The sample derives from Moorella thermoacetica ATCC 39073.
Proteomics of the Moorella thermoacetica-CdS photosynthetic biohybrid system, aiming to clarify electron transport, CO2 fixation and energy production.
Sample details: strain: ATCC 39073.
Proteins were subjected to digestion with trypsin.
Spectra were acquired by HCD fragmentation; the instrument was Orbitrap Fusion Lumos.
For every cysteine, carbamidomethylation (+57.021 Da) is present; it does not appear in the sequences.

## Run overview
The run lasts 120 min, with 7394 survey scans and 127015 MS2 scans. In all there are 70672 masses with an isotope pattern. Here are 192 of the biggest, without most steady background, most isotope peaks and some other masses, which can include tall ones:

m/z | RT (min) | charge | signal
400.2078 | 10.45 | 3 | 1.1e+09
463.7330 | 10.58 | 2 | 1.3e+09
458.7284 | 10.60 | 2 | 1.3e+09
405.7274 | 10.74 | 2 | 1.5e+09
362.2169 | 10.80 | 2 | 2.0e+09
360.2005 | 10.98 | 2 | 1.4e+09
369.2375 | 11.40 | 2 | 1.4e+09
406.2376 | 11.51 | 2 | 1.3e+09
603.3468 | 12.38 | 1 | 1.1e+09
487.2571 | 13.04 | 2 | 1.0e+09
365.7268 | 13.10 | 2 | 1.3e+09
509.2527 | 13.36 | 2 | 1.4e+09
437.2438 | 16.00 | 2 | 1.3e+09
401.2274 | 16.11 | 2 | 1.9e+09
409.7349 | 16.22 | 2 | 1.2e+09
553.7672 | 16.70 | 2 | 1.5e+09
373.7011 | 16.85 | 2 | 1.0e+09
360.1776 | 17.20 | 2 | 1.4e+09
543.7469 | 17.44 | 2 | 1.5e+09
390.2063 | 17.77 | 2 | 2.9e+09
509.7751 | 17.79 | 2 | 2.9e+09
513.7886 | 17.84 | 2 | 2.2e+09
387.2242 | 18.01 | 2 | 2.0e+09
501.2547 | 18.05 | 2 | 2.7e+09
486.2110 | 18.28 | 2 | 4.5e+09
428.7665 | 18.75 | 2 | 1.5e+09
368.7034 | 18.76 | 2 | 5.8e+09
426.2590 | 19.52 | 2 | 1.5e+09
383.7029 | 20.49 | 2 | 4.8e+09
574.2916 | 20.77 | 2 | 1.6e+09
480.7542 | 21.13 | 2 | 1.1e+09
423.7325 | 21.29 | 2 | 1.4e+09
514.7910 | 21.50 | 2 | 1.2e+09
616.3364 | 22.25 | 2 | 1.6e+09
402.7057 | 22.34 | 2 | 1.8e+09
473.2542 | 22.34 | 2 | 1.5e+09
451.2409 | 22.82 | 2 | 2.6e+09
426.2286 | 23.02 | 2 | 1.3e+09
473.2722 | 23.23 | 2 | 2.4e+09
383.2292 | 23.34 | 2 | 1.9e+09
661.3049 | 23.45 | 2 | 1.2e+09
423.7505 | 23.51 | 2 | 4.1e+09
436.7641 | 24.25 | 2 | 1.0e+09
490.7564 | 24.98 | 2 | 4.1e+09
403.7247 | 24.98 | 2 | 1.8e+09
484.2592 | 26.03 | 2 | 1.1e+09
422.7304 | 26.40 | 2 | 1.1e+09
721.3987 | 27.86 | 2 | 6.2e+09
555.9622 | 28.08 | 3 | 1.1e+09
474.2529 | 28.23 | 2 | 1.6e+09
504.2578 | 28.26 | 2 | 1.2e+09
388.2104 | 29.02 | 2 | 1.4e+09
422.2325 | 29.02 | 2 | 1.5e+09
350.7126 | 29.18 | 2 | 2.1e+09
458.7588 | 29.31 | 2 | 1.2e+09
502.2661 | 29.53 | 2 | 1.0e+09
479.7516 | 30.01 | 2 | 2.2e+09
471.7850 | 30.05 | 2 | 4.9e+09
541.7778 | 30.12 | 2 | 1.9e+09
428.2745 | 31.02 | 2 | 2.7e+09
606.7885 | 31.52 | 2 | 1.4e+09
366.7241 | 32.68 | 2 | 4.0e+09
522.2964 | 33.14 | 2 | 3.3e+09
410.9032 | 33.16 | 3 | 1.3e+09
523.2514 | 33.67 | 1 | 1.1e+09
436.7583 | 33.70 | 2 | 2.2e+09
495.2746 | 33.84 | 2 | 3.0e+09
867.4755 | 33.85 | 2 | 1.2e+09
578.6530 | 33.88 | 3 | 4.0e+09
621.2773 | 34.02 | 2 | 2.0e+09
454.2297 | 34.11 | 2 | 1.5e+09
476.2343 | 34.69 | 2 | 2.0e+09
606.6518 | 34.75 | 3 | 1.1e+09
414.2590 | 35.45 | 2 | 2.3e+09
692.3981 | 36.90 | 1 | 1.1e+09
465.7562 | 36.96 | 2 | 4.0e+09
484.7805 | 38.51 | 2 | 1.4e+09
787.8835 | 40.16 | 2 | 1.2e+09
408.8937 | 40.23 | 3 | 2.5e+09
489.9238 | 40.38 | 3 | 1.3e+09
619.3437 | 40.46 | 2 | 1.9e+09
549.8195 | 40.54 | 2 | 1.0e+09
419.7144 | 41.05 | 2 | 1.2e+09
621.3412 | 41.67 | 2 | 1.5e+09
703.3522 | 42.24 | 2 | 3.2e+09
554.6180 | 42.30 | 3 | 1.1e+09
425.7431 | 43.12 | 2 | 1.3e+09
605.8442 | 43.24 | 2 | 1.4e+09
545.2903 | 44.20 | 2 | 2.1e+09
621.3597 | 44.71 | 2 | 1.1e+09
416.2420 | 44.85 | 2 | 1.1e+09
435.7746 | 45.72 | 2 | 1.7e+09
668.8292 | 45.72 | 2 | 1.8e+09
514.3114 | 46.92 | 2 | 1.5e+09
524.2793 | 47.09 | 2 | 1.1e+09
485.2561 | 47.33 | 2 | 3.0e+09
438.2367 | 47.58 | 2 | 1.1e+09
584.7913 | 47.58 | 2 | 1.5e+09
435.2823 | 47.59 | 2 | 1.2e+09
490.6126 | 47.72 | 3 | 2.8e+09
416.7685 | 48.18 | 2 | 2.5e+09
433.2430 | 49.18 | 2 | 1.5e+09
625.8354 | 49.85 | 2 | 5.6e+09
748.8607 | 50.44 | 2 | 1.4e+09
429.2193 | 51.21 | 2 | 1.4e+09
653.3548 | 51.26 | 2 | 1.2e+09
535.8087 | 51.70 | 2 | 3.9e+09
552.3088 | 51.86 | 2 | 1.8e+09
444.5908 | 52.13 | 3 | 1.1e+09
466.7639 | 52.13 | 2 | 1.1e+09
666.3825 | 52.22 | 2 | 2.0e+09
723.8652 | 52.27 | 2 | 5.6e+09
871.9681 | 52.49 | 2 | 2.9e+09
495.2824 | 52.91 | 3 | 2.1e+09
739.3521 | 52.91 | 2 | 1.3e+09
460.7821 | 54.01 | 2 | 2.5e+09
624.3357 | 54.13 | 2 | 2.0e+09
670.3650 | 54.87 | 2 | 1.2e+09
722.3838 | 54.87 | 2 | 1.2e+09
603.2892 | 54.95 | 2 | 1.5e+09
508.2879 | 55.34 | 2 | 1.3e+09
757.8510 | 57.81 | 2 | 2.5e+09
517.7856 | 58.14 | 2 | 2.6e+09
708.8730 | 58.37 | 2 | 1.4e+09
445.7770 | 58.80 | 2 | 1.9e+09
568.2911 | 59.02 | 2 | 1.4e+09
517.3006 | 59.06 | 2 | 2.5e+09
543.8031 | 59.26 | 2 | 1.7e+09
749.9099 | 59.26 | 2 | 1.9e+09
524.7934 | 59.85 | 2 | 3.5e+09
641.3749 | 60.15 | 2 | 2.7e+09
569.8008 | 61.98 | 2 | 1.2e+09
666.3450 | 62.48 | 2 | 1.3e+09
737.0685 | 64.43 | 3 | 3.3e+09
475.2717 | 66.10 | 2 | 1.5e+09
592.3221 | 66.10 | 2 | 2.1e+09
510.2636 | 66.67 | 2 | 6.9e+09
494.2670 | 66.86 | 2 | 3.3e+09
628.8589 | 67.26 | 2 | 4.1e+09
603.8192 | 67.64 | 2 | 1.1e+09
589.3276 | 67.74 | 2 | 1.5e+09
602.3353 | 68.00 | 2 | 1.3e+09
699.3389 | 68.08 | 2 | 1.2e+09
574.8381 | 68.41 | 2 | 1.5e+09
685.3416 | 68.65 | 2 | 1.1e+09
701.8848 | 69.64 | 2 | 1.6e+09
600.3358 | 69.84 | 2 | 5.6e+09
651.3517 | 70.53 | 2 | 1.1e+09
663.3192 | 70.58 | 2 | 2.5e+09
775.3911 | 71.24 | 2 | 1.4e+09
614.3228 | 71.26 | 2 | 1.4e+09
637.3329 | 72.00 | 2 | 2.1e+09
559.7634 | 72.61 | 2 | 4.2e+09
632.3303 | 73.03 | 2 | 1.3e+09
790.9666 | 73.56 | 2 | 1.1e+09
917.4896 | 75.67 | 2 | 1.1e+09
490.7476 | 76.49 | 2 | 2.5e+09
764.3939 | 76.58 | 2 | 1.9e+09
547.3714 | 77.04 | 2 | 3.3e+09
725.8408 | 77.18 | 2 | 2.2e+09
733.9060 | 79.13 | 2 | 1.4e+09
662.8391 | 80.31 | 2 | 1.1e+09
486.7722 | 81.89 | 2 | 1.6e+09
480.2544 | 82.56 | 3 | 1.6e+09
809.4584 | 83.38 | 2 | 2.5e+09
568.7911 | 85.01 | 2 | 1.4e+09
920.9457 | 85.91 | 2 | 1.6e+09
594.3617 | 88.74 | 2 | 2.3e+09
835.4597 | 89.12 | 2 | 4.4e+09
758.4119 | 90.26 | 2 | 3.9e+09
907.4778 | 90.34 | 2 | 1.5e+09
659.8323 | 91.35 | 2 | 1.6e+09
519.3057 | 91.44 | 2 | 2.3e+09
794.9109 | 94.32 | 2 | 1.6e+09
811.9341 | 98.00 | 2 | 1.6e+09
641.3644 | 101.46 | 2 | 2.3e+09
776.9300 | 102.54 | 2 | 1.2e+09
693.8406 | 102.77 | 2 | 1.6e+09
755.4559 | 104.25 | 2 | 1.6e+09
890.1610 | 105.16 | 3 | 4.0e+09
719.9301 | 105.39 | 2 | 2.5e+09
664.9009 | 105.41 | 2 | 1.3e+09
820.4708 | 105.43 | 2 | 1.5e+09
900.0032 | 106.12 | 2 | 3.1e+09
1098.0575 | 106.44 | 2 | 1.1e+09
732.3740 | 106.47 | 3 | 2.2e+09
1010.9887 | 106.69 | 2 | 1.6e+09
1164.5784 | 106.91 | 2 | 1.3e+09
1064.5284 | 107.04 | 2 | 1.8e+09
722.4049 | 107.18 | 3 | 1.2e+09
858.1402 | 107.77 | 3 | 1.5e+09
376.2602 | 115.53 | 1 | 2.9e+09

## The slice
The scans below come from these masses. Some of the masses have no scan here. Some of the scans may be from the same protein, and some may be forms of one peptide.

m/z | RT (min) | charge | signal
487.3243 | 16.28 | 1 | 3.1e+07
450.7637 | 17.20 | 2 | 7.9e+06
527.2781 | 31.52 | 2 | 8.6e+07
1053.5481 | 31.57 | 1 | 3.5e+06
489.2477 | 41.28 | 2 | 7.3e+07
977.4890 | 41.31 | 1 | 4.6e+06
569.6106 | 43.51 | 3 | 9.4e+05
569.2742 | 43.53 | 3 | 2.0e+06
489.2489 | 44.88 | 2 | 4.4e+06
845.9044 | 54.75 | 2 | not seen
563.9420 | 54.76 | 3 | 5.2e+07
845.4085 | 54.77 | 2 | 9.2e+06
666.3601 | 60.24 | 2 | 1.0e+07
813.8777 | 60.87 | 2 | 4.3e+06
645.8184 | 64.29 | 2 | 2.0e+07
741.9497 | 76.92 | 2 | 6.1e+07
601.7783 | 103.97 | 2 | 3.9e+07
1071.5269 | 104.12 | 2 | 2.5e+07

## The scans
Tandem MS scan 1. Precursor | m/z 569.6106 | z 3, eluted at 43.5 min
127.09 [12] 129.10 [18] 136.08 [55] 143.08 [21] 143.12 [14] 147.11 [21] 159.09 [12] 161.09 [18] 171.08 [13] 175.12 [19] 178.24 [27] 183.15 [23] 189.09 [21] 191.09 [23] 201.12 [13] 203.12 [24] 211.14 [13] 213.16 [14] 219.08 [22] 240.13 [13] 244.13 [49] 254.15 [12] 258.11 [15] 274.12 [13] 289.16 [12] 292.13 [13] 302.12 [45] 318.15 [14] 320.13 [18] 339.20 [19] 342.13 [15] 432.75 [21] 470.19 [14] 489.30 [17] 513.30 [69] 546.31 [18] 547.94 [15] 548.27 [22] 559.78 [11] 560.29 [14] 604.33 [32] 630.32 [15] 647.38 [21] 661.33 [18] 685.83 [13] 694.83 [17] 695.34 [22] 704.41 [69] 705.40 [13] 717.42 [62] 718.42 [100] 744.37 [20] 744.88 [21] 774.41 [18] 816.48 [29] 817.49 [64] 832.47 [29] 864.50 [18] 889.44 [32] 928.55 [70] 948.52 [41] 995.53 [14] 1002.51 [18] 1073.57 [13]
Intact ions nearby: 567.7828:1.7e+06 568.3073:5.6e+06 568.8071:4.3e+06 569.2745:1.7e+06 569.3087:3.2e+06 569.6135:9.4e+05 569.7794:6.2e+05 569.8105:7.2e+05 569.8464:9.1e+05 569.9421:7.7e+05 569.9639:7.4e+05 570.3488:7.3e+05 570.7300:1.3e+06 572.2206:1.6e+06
Labelled peaks: y1 (175.12), a2 (191.09), b2 (219.08), b3-CH4SO (254.15), y2 (289.16), b3 (318.15), y4 (546.31), precursor-CH4SO 3+ (547.94), precursor-CH4SO 3+ isotope (548.27), y11 2+ (630.32), y5 (661.33), y12-H2O 2+ (685.83), y12 2+ (694.83), y12 2+ isotope (695.34), y13 2+ (744.37), y13 2+ isotope (744.88), y6 (774.41), y7 (889.44), y9 (1073.57)
Putative peptide: M[+15.9949]AVEDAALDLDKENR picked at isotope +1
Conf.: 99%

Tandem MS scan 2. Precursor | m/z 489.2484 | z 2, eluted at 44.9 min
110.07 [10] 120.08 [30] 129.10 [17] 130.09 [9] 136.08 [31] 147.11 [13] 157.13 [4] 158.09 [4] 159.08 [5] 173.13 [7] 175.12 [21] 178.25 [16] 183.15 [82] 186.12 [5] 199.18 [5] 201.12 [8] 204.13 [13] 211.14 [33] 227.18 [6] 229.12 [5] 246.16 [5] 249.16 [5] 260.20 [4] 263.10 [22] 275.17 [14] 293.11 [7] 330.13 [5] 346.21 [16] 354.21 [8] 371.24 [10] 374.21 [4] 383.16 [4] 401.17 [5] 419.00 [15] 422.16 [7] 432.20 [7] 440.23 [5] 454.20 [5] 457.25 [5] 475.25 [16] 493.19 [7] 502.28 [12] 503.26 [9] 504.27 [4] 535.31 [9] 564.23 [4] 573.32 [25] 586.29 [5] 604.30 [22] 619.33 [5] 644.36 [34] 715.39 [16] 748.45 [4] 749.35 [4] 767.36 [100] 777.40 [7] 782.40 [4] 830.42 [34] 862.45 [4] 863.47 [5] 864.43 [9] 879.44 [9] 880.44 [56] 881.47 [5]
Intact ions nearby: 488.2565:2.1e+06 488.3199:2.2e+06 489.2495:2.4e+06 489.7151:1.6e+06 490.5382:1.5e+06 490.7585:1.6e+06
Labelled peaks: imm. F (120.08), y1-NH3 (158.09), y1 (175.12), b2 (263.10), y3-NH3 (354.21), y3 (371.24), y4 (502.28), y5 (573.32), y6 (644.36), y7 (715.39), y8 (830.42)
Putative peptide: FDAAAMPVR
Conf.: 99%

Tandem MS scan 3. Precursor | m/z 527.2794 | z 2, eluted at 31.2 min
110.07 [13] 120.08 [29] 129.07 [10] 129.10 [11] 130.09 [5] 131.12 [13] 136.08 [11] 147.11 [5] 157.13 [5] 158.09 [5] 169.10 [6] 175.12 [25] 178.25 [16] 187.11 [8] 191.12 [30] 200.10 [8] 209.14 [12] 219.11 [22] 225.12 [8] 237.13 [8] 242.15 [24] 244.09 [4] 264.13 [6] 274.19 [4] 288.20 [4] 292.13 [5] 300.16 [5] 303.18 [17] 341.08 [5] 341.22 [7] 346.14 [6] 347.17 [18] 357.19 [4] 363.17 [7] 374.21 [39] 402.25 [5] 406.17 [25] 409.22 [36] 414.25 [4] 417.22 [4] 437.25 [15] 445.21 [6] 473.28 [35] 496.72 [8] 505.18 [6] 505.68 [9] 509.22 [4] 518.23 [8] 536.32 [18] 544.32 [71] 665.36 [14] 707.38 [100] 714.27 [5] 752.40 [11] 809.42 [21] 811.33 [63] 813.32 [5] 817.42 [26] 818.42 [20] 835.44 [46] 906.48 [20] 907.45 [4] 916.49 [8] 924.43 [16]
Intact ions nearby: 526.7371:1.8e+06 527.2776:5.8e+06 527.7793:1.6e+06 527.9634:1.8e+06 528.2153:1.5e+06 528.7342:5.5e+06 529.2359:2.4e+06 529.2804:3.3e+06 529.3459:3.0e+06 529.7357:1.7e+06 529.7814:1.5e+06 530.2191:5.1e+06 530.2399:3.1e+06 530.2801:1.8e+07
Labelled peaks: imm. F (120.08), int AG (129.07), imm. Y (136.08), y1-NH3 (158.09), y1 (175.12), a2 (191.12), int AQ (200.10), b2 (219.11), int AVA (242.15), int QY-CO (264.13), int QY (292.13), y3 (303.18), b3 (347.17), y4-NH3 (357.19), int AQY (363.17), y4 (374.21), y5 (473.28), y6 (544.32), y7 (707.38), y8-NH3 (818.42), y8 (835.44), y9 (906.48)
Putative peptide: FAQYAVAGAR
Conf.: 99%

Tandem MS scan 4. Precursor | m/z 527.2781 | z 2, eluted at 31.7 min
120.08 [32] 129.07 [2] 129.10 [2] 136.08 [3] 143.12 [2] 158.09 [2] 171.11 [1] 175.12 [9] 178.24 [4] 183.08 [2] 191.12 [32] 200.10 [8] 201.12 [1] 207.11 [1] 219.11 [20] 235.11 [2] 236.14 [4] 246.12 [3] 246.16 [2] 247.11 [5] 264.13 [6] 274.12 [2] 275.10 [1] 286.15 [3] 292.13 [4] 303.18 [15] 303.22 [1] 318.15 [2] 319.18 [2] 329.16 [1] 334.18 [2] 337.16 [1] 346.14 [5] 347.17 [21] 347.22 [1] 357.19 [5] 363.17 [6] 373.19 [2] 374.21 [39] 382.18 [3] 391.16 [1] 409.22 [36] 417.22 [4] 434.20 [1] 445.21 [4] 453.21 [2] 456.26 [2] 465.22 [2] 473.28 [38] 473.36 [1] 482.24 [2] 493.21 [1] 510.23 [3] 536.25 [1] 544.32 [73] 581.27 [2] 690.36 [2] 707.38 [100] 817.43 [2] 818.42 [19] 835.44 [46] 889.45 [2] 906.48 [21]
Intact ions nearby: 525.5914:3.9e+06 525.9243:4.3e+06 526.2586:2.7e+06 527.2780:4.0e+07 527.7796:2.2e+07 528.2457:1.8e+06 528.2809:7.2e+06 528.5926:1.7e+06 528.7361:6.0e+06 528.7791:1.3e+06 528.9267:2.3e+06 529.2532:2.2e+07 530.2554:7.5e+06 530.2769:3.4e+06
Same precursor as scan 3 and at about the same time. Recurring here: that scan's y1, y3, y4, y5, y6, y7, y8 and y9.
Labelled peaks: imm. F (120.08), int AG (129.07), imm. Y (136.08), int AV-CO (143.12), y1-NH3 (158.09), int AV (171.11), y1 (175.12), a2 (191.12), int AQ (200.10), int YA-CO (207.11), b2 (219.11), int YA (235.11), y2 (246.16), int QY-CO (264.13), y3-NH3 (286.15), int QY (292.13), y3 (303.18), a3 (319.18), b3-H2O (329.16), int YAV (334.18), b3 (347.17), y4-NH3 (357.19), int AQY (363.17), y4 (374.21), int AQYA (434.20), y5-NH3 (456.26), y5 (473.28), a4 (482.24), b4-NH3 (493.21), b4 (510.23), y6 (544.32), b5 (581.27), y7-NH3 (690.36), y7 (707.38), y8-NH3 (818.42), y8 (835.44), y9-NH3 (889.45), y9 (906.48)
Putative peptide: FAQYAVAGAR
Conf.: 99%

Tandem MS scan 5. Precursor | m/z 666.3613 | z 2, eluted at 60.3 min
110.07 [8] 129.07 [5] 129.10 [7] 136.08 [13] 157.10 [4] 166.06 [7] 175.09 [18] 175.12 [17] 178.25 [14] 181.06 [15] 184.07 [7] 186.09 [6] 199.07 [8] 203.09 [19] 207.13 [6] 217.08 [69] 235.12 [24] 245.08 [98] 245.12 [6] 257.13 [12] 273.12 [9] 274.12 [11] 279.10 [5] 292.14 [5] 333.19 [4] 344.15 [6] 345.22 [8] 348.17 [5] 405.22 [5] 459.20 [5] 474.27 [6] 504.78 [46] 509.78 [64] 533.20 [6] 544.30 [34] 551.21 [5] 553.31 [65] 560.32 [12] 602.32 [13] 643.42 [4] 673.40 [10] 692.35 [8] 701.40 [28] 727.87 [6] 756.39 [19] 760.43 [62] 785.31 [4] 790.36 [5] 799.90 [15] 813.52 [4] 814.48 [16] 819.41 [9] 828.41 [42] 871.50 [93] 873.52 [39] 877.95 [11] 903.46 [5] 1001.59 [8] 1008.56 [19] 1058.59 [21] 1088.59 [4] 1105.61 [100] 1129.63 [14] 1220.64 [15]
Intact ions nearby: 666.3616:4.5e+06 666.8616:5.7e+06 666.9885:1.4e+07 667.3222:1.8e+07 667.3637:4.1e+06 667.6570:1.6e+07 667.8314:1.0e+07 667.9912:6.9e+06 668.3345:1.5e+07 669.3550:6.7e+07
Labelled peaks: a2 (175.09), y1 (175.12), b2 (203.09), b3 (274.12), y3 (333.19), b5 (459.20), y5 (560.32), y6 (673.40), y7 (760.43), y8 (873.52), y10 (1058.59), y11 (1129.63)
Putative peptide: MAAGQISINLGTR
Conf.: 99%

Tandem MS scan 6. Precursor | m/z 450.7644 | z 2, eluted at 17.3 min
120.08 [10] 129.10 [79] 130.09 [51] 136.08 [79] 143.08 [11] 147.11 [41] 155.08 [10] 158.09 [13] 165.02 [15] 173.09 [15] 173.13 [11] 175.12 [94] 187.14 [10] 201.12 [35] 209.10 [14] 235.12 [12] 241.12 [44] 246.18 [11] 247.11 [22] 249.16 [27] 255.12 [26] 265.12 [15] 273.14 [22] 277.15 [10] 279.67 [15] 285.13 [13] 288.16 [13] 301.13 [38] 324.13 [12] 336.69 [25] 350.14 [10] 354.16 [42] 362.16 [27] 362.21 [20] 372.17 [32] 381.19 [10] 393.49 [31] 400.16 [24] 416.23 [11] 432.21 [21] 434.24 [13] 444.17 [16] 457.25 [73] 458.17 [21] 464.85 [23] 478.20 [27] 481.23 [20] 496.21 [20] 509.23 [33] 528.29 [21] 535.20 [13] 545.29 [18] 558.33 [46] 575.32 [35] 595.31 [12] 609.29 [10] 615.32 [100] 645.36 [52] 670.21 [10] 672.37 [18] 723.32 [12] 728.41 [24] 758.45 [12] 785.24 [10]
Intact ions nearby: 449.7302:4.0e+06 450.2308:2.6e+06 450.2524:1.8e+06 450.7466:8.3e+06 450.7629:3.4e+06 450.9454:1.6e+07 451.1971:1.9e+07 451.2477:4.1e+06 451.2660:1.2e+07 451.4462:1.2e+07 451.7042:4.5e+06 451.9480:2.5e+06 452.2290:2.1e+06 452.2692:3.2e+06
Labelled peaks: y1-H2O (129.10), y1-NH3 (130.09), b2 (143.08), y1 (147.11), y6 2+ (279.67), y4 (362.21), y6 (558.33), y7 (645.36), y8 (758.45)
Putative peptide: AAISPVGTGK
Conf.: 70%

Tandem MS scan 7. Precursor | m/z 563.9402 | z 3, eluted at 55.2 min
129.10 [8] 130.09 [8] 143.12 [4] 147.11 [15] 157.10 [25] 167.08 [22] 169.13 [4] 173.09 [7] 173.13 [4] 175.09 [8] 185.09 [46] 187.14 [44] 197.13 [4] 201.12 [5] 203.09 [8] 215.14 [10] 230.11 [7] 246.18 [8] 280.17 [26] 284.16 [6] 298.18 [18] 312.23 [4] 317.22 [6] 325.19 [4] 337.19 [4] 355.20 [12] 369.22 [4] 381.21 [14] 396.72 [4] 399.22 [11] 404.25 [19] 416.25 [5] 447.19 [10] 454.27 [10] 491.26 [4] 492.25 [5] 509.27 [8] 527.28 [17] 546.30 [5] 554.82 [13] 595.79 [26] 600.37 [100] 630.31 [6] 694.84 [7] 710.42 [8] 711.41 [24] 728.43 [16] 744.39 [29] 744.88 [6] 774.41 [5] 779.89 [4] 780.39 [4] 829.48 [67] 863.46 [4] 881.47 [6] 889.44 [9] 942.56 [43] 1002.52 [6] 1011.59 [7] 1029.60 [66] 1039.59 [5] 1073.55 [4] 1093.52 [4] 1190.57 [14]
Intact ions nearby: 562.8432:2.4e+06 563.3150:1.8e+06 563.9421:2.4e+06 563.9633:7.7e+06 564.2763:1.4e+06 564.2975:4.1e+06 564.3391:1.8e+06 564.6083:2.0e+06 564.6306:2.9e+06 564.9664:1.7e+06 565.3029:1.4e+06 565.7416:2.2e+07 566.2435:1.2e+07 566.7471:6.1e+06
Labelled peaks: a2 (175.09), b2 (203.09), y4 (546.30), y11 2+ (630.31), y12 2+ (694.84), y6 (774.41), y14 2+ (779.89), y14 2+ isotope (780.39), y7 (889.44), y8 (1002.52), y9 (1073.55)
Putative peptide: MAVEDAALDLDKENR
Conf.: 90%

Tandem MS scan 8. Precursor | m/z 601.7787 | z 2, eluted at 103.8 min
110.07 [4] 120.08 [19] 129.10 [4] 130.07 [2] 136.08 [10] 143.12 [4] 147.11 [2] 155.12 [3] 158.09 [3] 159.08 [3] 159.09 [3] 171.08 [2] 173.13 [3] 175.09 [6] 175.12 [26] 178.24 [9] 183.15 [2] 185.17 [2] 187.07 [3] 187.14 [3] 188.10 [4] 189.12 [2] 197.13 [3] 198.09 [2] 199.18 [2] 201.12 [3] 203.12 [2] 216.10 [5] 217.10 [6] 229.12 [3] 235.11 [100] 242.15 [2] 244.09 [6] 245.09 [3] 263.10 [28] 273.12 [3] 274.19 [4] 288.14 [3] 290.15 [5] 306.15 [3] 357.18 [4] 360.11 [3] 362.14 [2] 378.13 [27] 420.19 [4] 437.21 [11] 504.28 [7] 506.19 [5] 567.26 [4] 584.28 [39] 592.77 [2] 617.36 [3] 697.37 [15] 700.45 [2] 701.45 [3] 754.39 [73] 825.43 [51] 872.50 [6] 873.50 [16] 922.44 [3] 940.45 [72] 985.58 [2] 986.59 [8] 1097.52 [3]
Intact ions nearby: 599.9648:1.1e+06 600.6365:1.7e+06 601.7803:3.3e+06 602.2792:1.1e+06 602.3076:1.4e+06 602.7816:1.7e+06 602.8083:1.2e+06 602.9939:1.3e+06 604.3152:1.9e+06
Labelled peaks: imm. F (120.08), y1-NH3 (158.09), int DA-CO (159.08), y1 (175.12), int DA (187.07), a2 (235.11), int AGL (242.15), int DAG (244.09), b2-H2O (245.09), b2 (263.10), y2-NH3 (273.12), y2 (290.15), int DAGL (357.18), b3 (378.13), y3-NH3 (420.19), y3 (437.21), b5 (506.19), y4-NH3 (567.26), y4 (584.28), precursor-H2O 2+ (592.77), y5 (697.37), y6 (754.39), y7 (825.43), y8-H2O (922.44), y8 (940.45)
Putative peptide: DFDAGLFFDR
Conf.: 99%

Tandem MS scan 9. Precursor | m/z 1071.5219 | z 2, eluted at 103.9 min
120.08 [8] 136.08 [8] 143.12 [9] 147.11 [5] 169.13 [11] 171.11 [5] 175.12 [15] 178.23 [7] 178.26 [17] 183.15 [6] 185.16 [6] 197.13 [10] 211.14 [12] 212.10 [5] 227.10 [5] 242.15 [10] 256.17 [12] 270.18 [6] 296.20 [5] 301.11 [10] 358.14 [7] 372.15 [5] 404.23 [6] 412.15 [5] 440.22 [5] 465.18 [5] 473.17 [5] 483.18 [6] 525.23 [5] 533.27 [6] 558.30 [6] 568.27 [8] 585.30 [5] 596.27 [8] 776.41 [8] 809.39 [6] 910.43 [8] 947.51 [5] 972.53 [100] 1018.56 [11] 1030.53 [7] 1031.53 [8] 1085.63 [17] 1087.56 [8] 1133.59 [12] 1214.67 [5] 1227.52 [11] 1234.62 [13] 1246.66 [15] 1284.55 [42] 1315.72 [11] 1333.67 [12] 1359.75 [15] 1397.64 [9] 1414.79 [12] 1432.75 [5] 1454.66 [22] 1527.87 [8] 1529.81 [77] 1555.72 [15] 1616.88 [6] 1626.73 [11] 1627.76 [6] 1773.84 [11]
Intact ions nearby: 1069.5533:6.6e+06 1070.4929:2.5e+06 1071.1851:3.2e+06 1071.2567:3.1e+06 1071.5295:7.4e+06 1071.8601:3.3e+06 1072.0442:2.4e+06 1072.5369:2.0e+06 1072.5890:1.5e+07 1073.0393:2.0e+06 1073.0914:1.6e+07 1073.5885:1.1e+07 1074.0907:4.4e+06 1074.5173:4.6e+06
Labelled peaks: imm. F (120.08), y1 (175.12), b3 (256.17), int GVI (270.18), y3 (404.23), y4 (533.27), y6 (809.39), y7 (910.43), y10 (1227.52), y11 (1284.55), b14 (1333.67), y12 (1397.64), y13 (1454.66), y14 (1555.72), y15 (1626.73), y16 (1773.84)
Putative peptide: VGVIFATGIGGMETFEEQTR
Conf.: 90%
Another precursor seems to contribute: LVENAGSIILDAGTTTLEVAR (2+, m/z 1072.09): y9 (947.51), y10 (1018.56), y11 (1133.59), y12 (1246.66), y13 (1359.75), y16 (1616.88)

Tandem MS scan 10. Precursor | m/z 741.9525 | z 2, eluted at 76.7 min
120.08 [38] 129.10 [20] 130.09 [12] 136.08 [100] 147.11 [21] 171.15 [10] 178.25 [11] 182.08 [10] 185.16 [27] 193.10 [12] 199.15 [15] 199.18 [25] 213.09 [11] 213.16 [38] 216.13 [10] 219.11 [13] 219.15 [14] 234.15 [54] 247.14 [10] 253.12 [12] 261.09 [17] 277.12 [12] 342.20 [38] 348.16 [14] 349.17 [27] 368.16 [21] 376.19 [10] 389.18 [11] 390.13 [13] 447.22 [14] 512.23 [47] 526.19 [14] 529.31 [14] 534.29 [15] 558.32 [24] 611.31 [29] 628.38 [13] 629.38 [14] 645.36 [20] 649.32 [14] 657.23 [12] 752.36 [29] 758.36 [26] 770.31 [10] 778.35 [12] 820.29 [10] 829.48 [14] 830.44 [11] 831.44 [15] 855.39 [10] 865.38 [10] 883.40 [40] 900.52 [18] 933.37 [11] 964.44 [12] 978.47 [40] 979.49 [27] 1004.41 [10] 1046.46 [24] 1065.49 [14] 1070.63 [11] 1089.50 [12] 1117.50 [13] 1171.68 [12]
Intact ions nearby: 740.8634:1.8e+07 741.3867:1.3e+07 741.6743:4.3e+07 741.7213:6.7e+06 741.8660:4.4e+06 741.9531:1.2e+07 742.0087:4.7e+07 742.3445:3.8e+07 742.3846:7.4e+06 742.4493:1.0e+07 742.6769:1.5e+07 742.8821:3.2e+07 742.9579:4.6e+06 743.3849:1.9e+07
Labelled peaks: y1-H2O (129.10), y1-NH3 (130.09), y1 (147.11), a2 (171.15), b2 (199.15), y6 (558.32), y7 (645.36), y9 (829.48), y10 (900.52), y12 (1070.63), y13 (1171.68)
Putative peptide: VVITGLAAISPVGTGK
Conf.: 90%
Another precursor seems to contribute: IIGDHTDMYAQGYFVYDSK (3+, m/z 741.67): y2 (234.15), y3 (349.17), y4 (512.23), y5 (611.31), b7 (752.36), b8 (883.40), b9 (1046.46), b10 (1117.50)

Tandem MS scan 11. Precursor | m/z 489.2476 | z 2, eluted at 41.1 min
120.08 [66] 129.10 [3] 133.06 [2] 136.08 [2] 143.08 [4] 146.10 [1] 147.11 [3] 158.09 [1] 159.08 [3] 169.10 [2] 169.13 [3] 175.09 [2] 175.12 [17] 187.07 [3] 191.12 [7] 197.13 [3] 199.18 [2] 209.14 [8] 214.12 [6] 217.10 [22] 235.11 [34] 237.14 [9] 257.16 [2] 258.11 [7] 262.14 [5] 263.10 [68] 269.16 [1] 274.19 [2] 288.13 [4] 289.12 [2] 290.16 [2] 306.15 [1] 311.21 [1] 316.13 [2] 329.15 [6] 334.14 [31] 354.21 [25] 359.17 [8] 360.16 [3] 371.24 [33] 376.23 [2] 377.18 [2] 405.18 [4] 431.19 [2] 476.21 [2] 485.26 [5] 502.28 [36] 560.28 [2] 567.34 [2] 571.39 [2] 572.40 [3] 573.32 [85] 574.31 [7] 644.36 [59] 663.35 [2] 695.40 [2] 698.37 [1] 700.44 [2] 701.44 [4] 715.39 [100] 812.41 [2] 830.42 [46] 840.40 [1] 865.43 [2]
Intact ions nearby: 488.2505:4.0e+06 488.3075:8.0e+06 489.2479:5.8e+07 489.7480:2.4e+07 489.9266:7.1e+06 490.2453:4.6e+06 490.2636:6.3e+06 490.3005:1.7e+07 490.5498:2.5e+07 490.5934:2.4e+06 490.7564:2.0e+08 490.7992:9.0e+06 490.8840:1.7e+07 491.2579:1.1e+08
The same precursor as scan 2, but 4 min earlier. Recurring here: scan 2's b2, y1, y3, y4, y5, y6, y7 and y8.
Labelled peaks: imm. F (120.08), int AA (143.08), y1-NH3 (158.09), int DA-CO (159.08), int PV-CO (169.13), y1 (175.12), int DA (187.07), int PV (197.13), int AAA (214.12), a2 (235.11), y2-NH3 (257.16), int DAA (258.11), b2 (263.10), y2 (274.19), a3 (306.15), b3-H2O (316.13), int DAAA (329.15), b3 (334.14), y3-NH3 (354.21), y3 (371.24), a4 (377.18), b4 (405.18), b5 (476.21), y4-NH3 (485.26), y4 (502.28), y5 (573.32), y6 (644.36), y7-NH3 (698.37), y7 (715.39), y8-H2O (812.41), y8 (830.42)
Putative peptide: FDAAAMPVR
Conf.: 99%

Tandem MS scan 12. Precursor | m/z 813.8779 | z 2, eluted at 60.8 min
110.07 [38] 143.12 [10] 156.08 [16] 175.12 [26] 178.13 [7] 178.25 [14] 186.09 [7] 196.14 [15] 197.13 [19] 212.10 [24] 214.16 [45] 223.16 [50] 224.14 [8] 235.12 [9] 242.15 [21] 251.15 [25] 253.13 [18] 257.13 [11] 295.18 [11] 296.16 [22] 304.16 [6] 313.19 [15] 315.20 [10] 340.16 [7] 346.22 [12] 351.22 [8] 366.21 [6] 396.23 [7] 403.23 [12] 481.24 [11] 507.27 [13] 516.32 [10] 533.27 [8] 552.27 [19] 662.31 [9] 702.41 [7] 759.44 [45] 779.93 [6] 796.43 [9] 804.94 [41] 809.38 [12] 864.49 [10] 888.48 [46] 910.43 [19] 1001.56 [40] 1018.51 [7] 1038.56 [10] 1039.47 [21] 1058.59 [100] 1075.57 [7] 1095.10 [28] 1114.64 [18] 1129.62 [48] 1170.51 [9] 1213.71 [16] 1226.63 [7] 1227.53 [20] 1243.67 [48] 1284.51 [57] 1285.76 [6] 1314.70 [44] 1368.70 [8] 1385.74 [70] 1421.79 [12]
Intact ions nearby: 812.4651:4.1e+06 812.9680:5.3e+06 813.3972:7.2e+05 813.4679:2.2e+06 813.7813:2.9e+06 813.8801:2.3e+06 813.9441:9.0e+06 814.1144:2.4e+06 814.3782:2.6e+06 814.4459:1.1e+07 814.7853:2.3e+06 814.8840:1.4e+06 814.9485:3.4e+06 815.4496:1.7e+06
Compared with scan 9, this peptide measures about 515.29 Da lighter. Recurring here: that scan's y1, y4, y6, y7 and y10.
Labelled peaks: y1 (175.12), b3-H2O (212.10), y4 (533.27), y5 (662.31), y6 (809.38), y7 (910.43), y8 (1039.47), y9 (1170.51), y10 (1227.53)
Putative peptide: ATGIGGMETFEEQTR
Conf.: 90%

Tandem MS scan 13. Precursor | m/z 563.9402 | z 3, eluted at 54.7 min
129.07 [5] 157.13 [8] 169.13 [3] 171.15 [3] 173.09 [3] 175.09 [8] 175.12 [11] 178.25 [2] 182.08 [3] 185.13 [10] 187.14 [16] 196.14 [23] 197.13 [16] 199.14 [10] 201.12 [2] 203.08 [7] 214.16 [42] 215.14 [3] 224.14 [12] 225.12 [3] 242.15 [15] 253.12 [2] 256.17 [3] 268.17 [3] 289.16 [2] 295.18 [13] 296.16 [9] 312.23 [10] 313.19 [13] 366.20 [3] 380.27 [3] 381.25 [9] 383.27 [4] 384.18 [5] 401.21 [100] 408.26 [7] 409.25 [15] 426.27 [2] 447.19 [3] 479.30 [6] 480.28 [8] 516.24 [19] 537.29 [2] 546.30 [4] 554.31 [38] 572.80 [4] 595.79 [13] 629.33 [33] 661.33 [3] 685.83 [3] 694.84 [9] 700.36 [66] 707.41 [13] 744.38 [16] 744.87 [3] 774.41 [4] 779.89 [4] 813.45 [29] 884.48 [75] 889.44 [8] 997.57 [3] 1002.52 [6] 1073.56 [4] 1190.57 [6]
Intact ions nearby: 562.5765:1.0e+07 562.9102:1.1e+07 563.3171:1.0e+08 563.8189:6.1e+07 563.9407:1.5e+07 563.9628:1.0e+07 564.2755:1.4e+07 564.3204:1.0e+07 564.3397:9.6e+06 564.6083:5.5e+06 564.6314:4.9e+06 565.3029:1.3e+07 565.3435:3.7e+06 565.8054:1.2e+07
The same precursor as scan 7 and at about the same time. Recurring here: that scan's b2, y4, y6, y7, y8, y9, y12 2+ and y14 2+.
Labelled peaks: a2 (175.09), y1 (175.12), b2 (203.08), y2 (289.16), y9 2+ (537.29), y4 (546.30), y10 2+ (572.80), y5 (661.33), y12-H2O 2+ (685.83), y12 2+ (694.84), y13 2+ (744.38), y6 (774.41), y14 2+ (779.89), y7 (889.44), y8 (1002.52), y9 (1073.56)
Putative peptide: MAVEDAALDLDKENR
Conf.: 90%
Another precursor seems to contribute: QIALAIDPER (2+, m/z 563.32): b2 (242.15), b3 (313.19), y3 (401.21), b4 (426.27), y4 (516.24), y5 (629.33), y6 (700.36), y7 (813.45), y8 (884.48), y9 (997.57)

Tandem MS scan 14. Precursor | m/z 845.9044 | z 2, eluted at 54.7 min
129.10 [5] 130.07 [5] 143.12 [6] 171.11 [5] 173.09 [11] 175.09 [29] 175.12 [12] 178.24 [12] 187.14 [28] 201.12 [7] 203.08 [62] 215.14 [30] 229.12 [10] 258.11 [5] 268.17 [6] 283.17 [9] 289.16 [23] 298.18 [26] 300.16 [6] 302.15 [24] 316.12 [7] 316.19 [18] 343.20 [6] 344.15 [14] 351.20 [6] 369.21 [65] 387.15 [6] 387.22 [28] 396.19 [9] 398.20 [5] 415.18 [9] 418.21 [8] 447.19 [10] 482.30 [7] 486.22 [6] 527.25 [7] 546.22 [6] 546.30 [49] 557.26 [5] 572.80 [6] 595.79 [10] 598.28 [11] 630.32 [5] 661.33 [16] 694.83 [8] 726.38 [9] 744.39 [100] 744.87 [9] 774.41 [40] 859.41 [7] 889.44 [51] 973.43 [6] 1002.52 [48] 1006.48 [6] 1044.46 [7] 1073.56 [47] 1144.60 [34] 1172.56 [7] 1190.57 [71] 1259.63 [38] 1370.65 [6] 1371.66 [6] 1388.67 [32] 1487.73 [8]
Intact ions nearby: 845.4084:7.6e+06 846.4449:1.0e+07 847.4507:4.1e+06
Labelled peaks: int AV-CO (143.12), int AV (171.11), a2 (175.09), y1 (175.12), int VE-CO (201.12), b2 (203.08), int VE (229.12), int DAA (258.11), y2 (289.16), int AVE (300.16), b3 (302.15), int EDA (316.12), int VED (344.15), int EDAA (387.15), int AVED (415.18), y3 (418.21), b5 (546.22), y4 (546.30), y10 2+ (572.80), y11 2+ (630.32), y5 (661.33), y12 2+ (694.83), y6 (774.41), y7 (889.44), y8 (1002.52), y9 (1073.56), y10 (1144.60), y11 (1259.63), y12-H2O (1370.65), y12-H2O isotope (1371.66), y12 (1388.67), y13 (1487.73)
Putative peptide: MAVEDAALDLDKENR picked at isotope +1
Conf.: 90%

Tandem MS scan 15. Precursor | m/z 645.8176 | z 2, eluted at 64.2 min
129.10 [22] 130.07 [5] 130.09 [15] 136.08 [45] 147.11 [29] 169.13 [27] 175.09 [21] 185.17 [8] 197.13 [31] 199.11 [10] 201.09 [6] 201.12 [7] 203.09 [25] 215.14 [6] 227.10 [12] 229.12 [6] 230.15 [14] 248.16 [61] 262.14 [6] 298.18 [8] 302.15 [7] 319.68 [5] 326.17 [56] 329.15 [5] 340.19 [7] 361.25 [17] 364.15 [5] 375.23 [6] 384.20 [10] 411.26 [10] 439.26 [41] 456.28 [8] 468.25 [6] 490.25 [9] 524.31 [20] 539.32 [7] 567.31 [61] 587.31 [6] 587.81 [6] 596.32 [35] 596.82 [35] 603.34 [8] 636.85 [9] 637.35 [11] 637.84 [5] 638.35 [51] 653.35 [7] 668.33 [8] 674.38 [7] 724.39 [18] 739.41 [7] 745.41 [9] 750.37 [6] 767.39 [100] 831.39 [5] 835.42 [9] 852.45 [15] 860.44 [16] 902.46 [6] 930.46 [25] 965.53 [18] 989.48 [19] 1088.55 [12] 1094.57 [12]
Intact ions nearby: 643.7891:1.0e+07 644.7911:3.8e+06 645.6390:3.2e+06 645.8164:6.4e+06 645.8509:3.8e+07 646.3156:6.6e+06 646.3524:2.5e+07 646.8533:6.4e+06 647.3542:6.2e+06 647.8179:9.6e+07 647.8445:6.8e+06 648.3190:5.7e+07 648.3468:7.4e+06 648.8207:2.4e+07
Compared with scan 7, the neutral mass is about 399.18 Da lighter. The peaks in common include scan 7's b2. Shifted by that mass: scan 7's y6 to 375.23 (y3 here), y8 to 603.34 (y5 here), y9 to 674.38 (y6 here).
Labelled peaks: y1-H2O (129.10), y1-NH3 (130.09), y1 (147.11), a2 (175.09), b2 (203.09), y2 (262.14), b3 (302.15), y3 (375.23), y4 (490.25), y5 (603.34), y6 (674.38), y7 (745.41), y8 (860.44), y9 (989.48), y10 (1088.55)
Putative peptide: MAVEDAALDLDK
Conf.: 99%

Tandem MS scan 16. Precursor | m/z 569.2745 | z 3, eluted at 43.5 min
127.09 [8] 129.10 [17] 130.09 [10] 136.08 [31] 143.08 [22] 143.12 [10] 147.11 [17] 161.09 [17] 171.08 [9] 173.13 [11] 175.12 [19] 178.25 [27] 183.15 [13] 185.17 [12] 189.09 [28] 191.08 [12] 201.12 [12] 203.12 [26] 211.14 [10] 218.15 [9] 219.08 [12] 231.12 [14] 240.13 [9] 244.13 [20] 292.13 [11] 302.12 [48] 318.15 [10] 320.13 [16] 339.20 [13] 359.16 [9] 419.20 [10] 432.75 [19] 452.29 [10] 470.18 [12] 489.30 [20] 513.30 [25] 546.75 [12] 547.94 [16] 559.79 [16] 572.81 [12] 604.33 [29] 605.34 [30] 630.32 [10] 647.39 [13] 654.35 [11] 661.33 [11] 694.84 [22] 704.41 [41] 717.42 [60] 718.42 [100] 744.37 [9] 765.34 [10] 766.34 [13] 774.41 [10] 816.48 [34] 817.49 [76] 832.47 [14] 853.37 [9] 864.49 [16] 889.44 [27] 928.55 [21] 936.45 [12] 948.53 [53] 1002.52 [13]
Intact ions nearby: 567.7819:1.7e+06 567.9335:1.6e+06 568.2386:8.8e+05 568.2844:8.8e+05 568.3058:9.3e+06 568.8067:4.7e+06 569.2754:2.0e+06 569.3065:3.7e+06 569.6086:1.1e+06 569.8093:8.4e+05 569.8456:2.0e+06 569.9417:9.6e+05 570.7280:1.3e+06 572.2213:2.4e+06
Compared with scan 7, this peptide measures about 16.00 Da heavier. Shared peaks include scan 7's y6, y7, y8, y11 2+ and y12 2+.
Labelled peaks: y1 (175.12), a2 (191.08), b2 (219.08), b3 (318.15), precursor-CH4SO 3+ (547.94), y10 2+ (572.81), y11 2+ (630.32), y5 (661.33), y12 2+ (694.84), y13 2+ (744.37), y6 (774.41), y7 (889.44), y8 (1002.52)
Putative peptide: M[+15.9949]AVEDAALDLDKENR
Conf.: 90%

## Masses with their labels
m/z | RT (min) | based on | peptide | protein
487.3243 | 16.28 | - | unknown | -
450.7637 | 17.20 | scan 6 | AAISPVGTGK (uncertain) | 3-oxoacyl-[acyl-carrier-protein] synthase 2 (Q2RJX3), if the peptide is right
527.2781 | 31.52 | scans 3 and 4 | FAQYAVAGAR | 3-oxoacyl-[acyl-carrier-protein] synthase 2 (Q2RJX3)
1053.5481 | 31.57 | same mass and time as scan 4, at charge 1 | FAQYAVAGAR | 3-oxoacyl-[acyl-carrier-protein] synthase 2 (Q2RJX3)
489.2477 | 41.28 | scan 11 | FDAAAMPVR | 3-oxoacyl-[acyl-carrier-protein] synthase 2 (Q2RJX3)
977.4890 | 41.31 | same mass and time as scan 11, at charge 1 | FDAAAMPVR | 3-oxoacyl-[acyl-carrier-protein] synthase 2 (Q2RJX3)
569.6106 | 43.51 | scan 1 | M[+15.9949]AVEDAALDLDKENR picked at isotope +1 | 3-oxoacyl-[acyl-carrier-protein] synthase 2 (Q2RJX3)
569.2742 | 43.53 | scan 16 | M[+15.9949]AVEDAALDLDKENR | 3-oxoacyl-[acyl-carrier-protein] synthase 2 (Q2RJX3)
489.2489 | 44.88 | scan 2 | FDAAAMPVR | 3-oxoacyl-[acyl-carrier-protein] synthase 2 (Q2RJX3)
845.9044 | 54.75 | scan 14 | MAVEDAALDLDKENR picked at isotope +1 | 3-oxoacyl-[acyl-carrier-protein] synthase 2 (Q2RJX3)
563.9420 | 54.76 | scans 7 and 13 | MAVEDAALDLDKENR | 3-oxoacyl-[acyl-carrier-protein] synthase 2 (Q2RJX3)
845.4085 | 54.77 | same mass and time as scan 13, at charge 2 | MAVEDAALDLDKENR | 3-oxoacyl-[acyl-carrier-protein] synthase 2 (Q2RJX3)
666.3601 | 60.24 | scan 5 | MAAGQISINLGTR | 3-oxoacyl-[acyl-carrier-protein] synthase 2 (Q2RJX3)
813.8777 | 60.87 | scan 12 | ATGIGGMETFEEQTR | 3-oxoacyl-[acyl-carrier-protein] synthase 2 (Q2RJX3)
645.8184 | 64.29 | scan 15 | MAVEDAALDLDK | 3-oxoacyl-[acyl-carrier-protein] synthase 2 (Q2RJX3)
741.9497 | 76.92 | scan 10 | VVITGLAAISPVGTGK | 3-oxoacyl-[acyl-carrier-protein] synthase 2 (Q2RJX3)
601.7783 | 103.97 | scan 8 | DFDAGLFFDR | 3-oxoacyl-[acyl-carrier-protein] synthase 2 (Q2RJX3)
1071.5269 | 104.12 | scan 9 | VGVIFATGIGGMETFEEQTR | 3-oxoacyl-[acyl-carrier-protein] synthase 2 (Q2RJX3)

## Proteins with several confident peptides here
- Scans 1, 2, 3, 4, 5, 7, 8, 9, 10, 11, 12, 13, 14, 15 and 16: 9 peptides of 3-oxoacyl-[acyl-carrier-protein] synthase 2 (Moth_0950, Q2RJX3). These scans cover residues 5-20, 40-48, 55-64, 73-97, 100-119 and 141-153 of its 411 residues. Scan 6 may belong here too.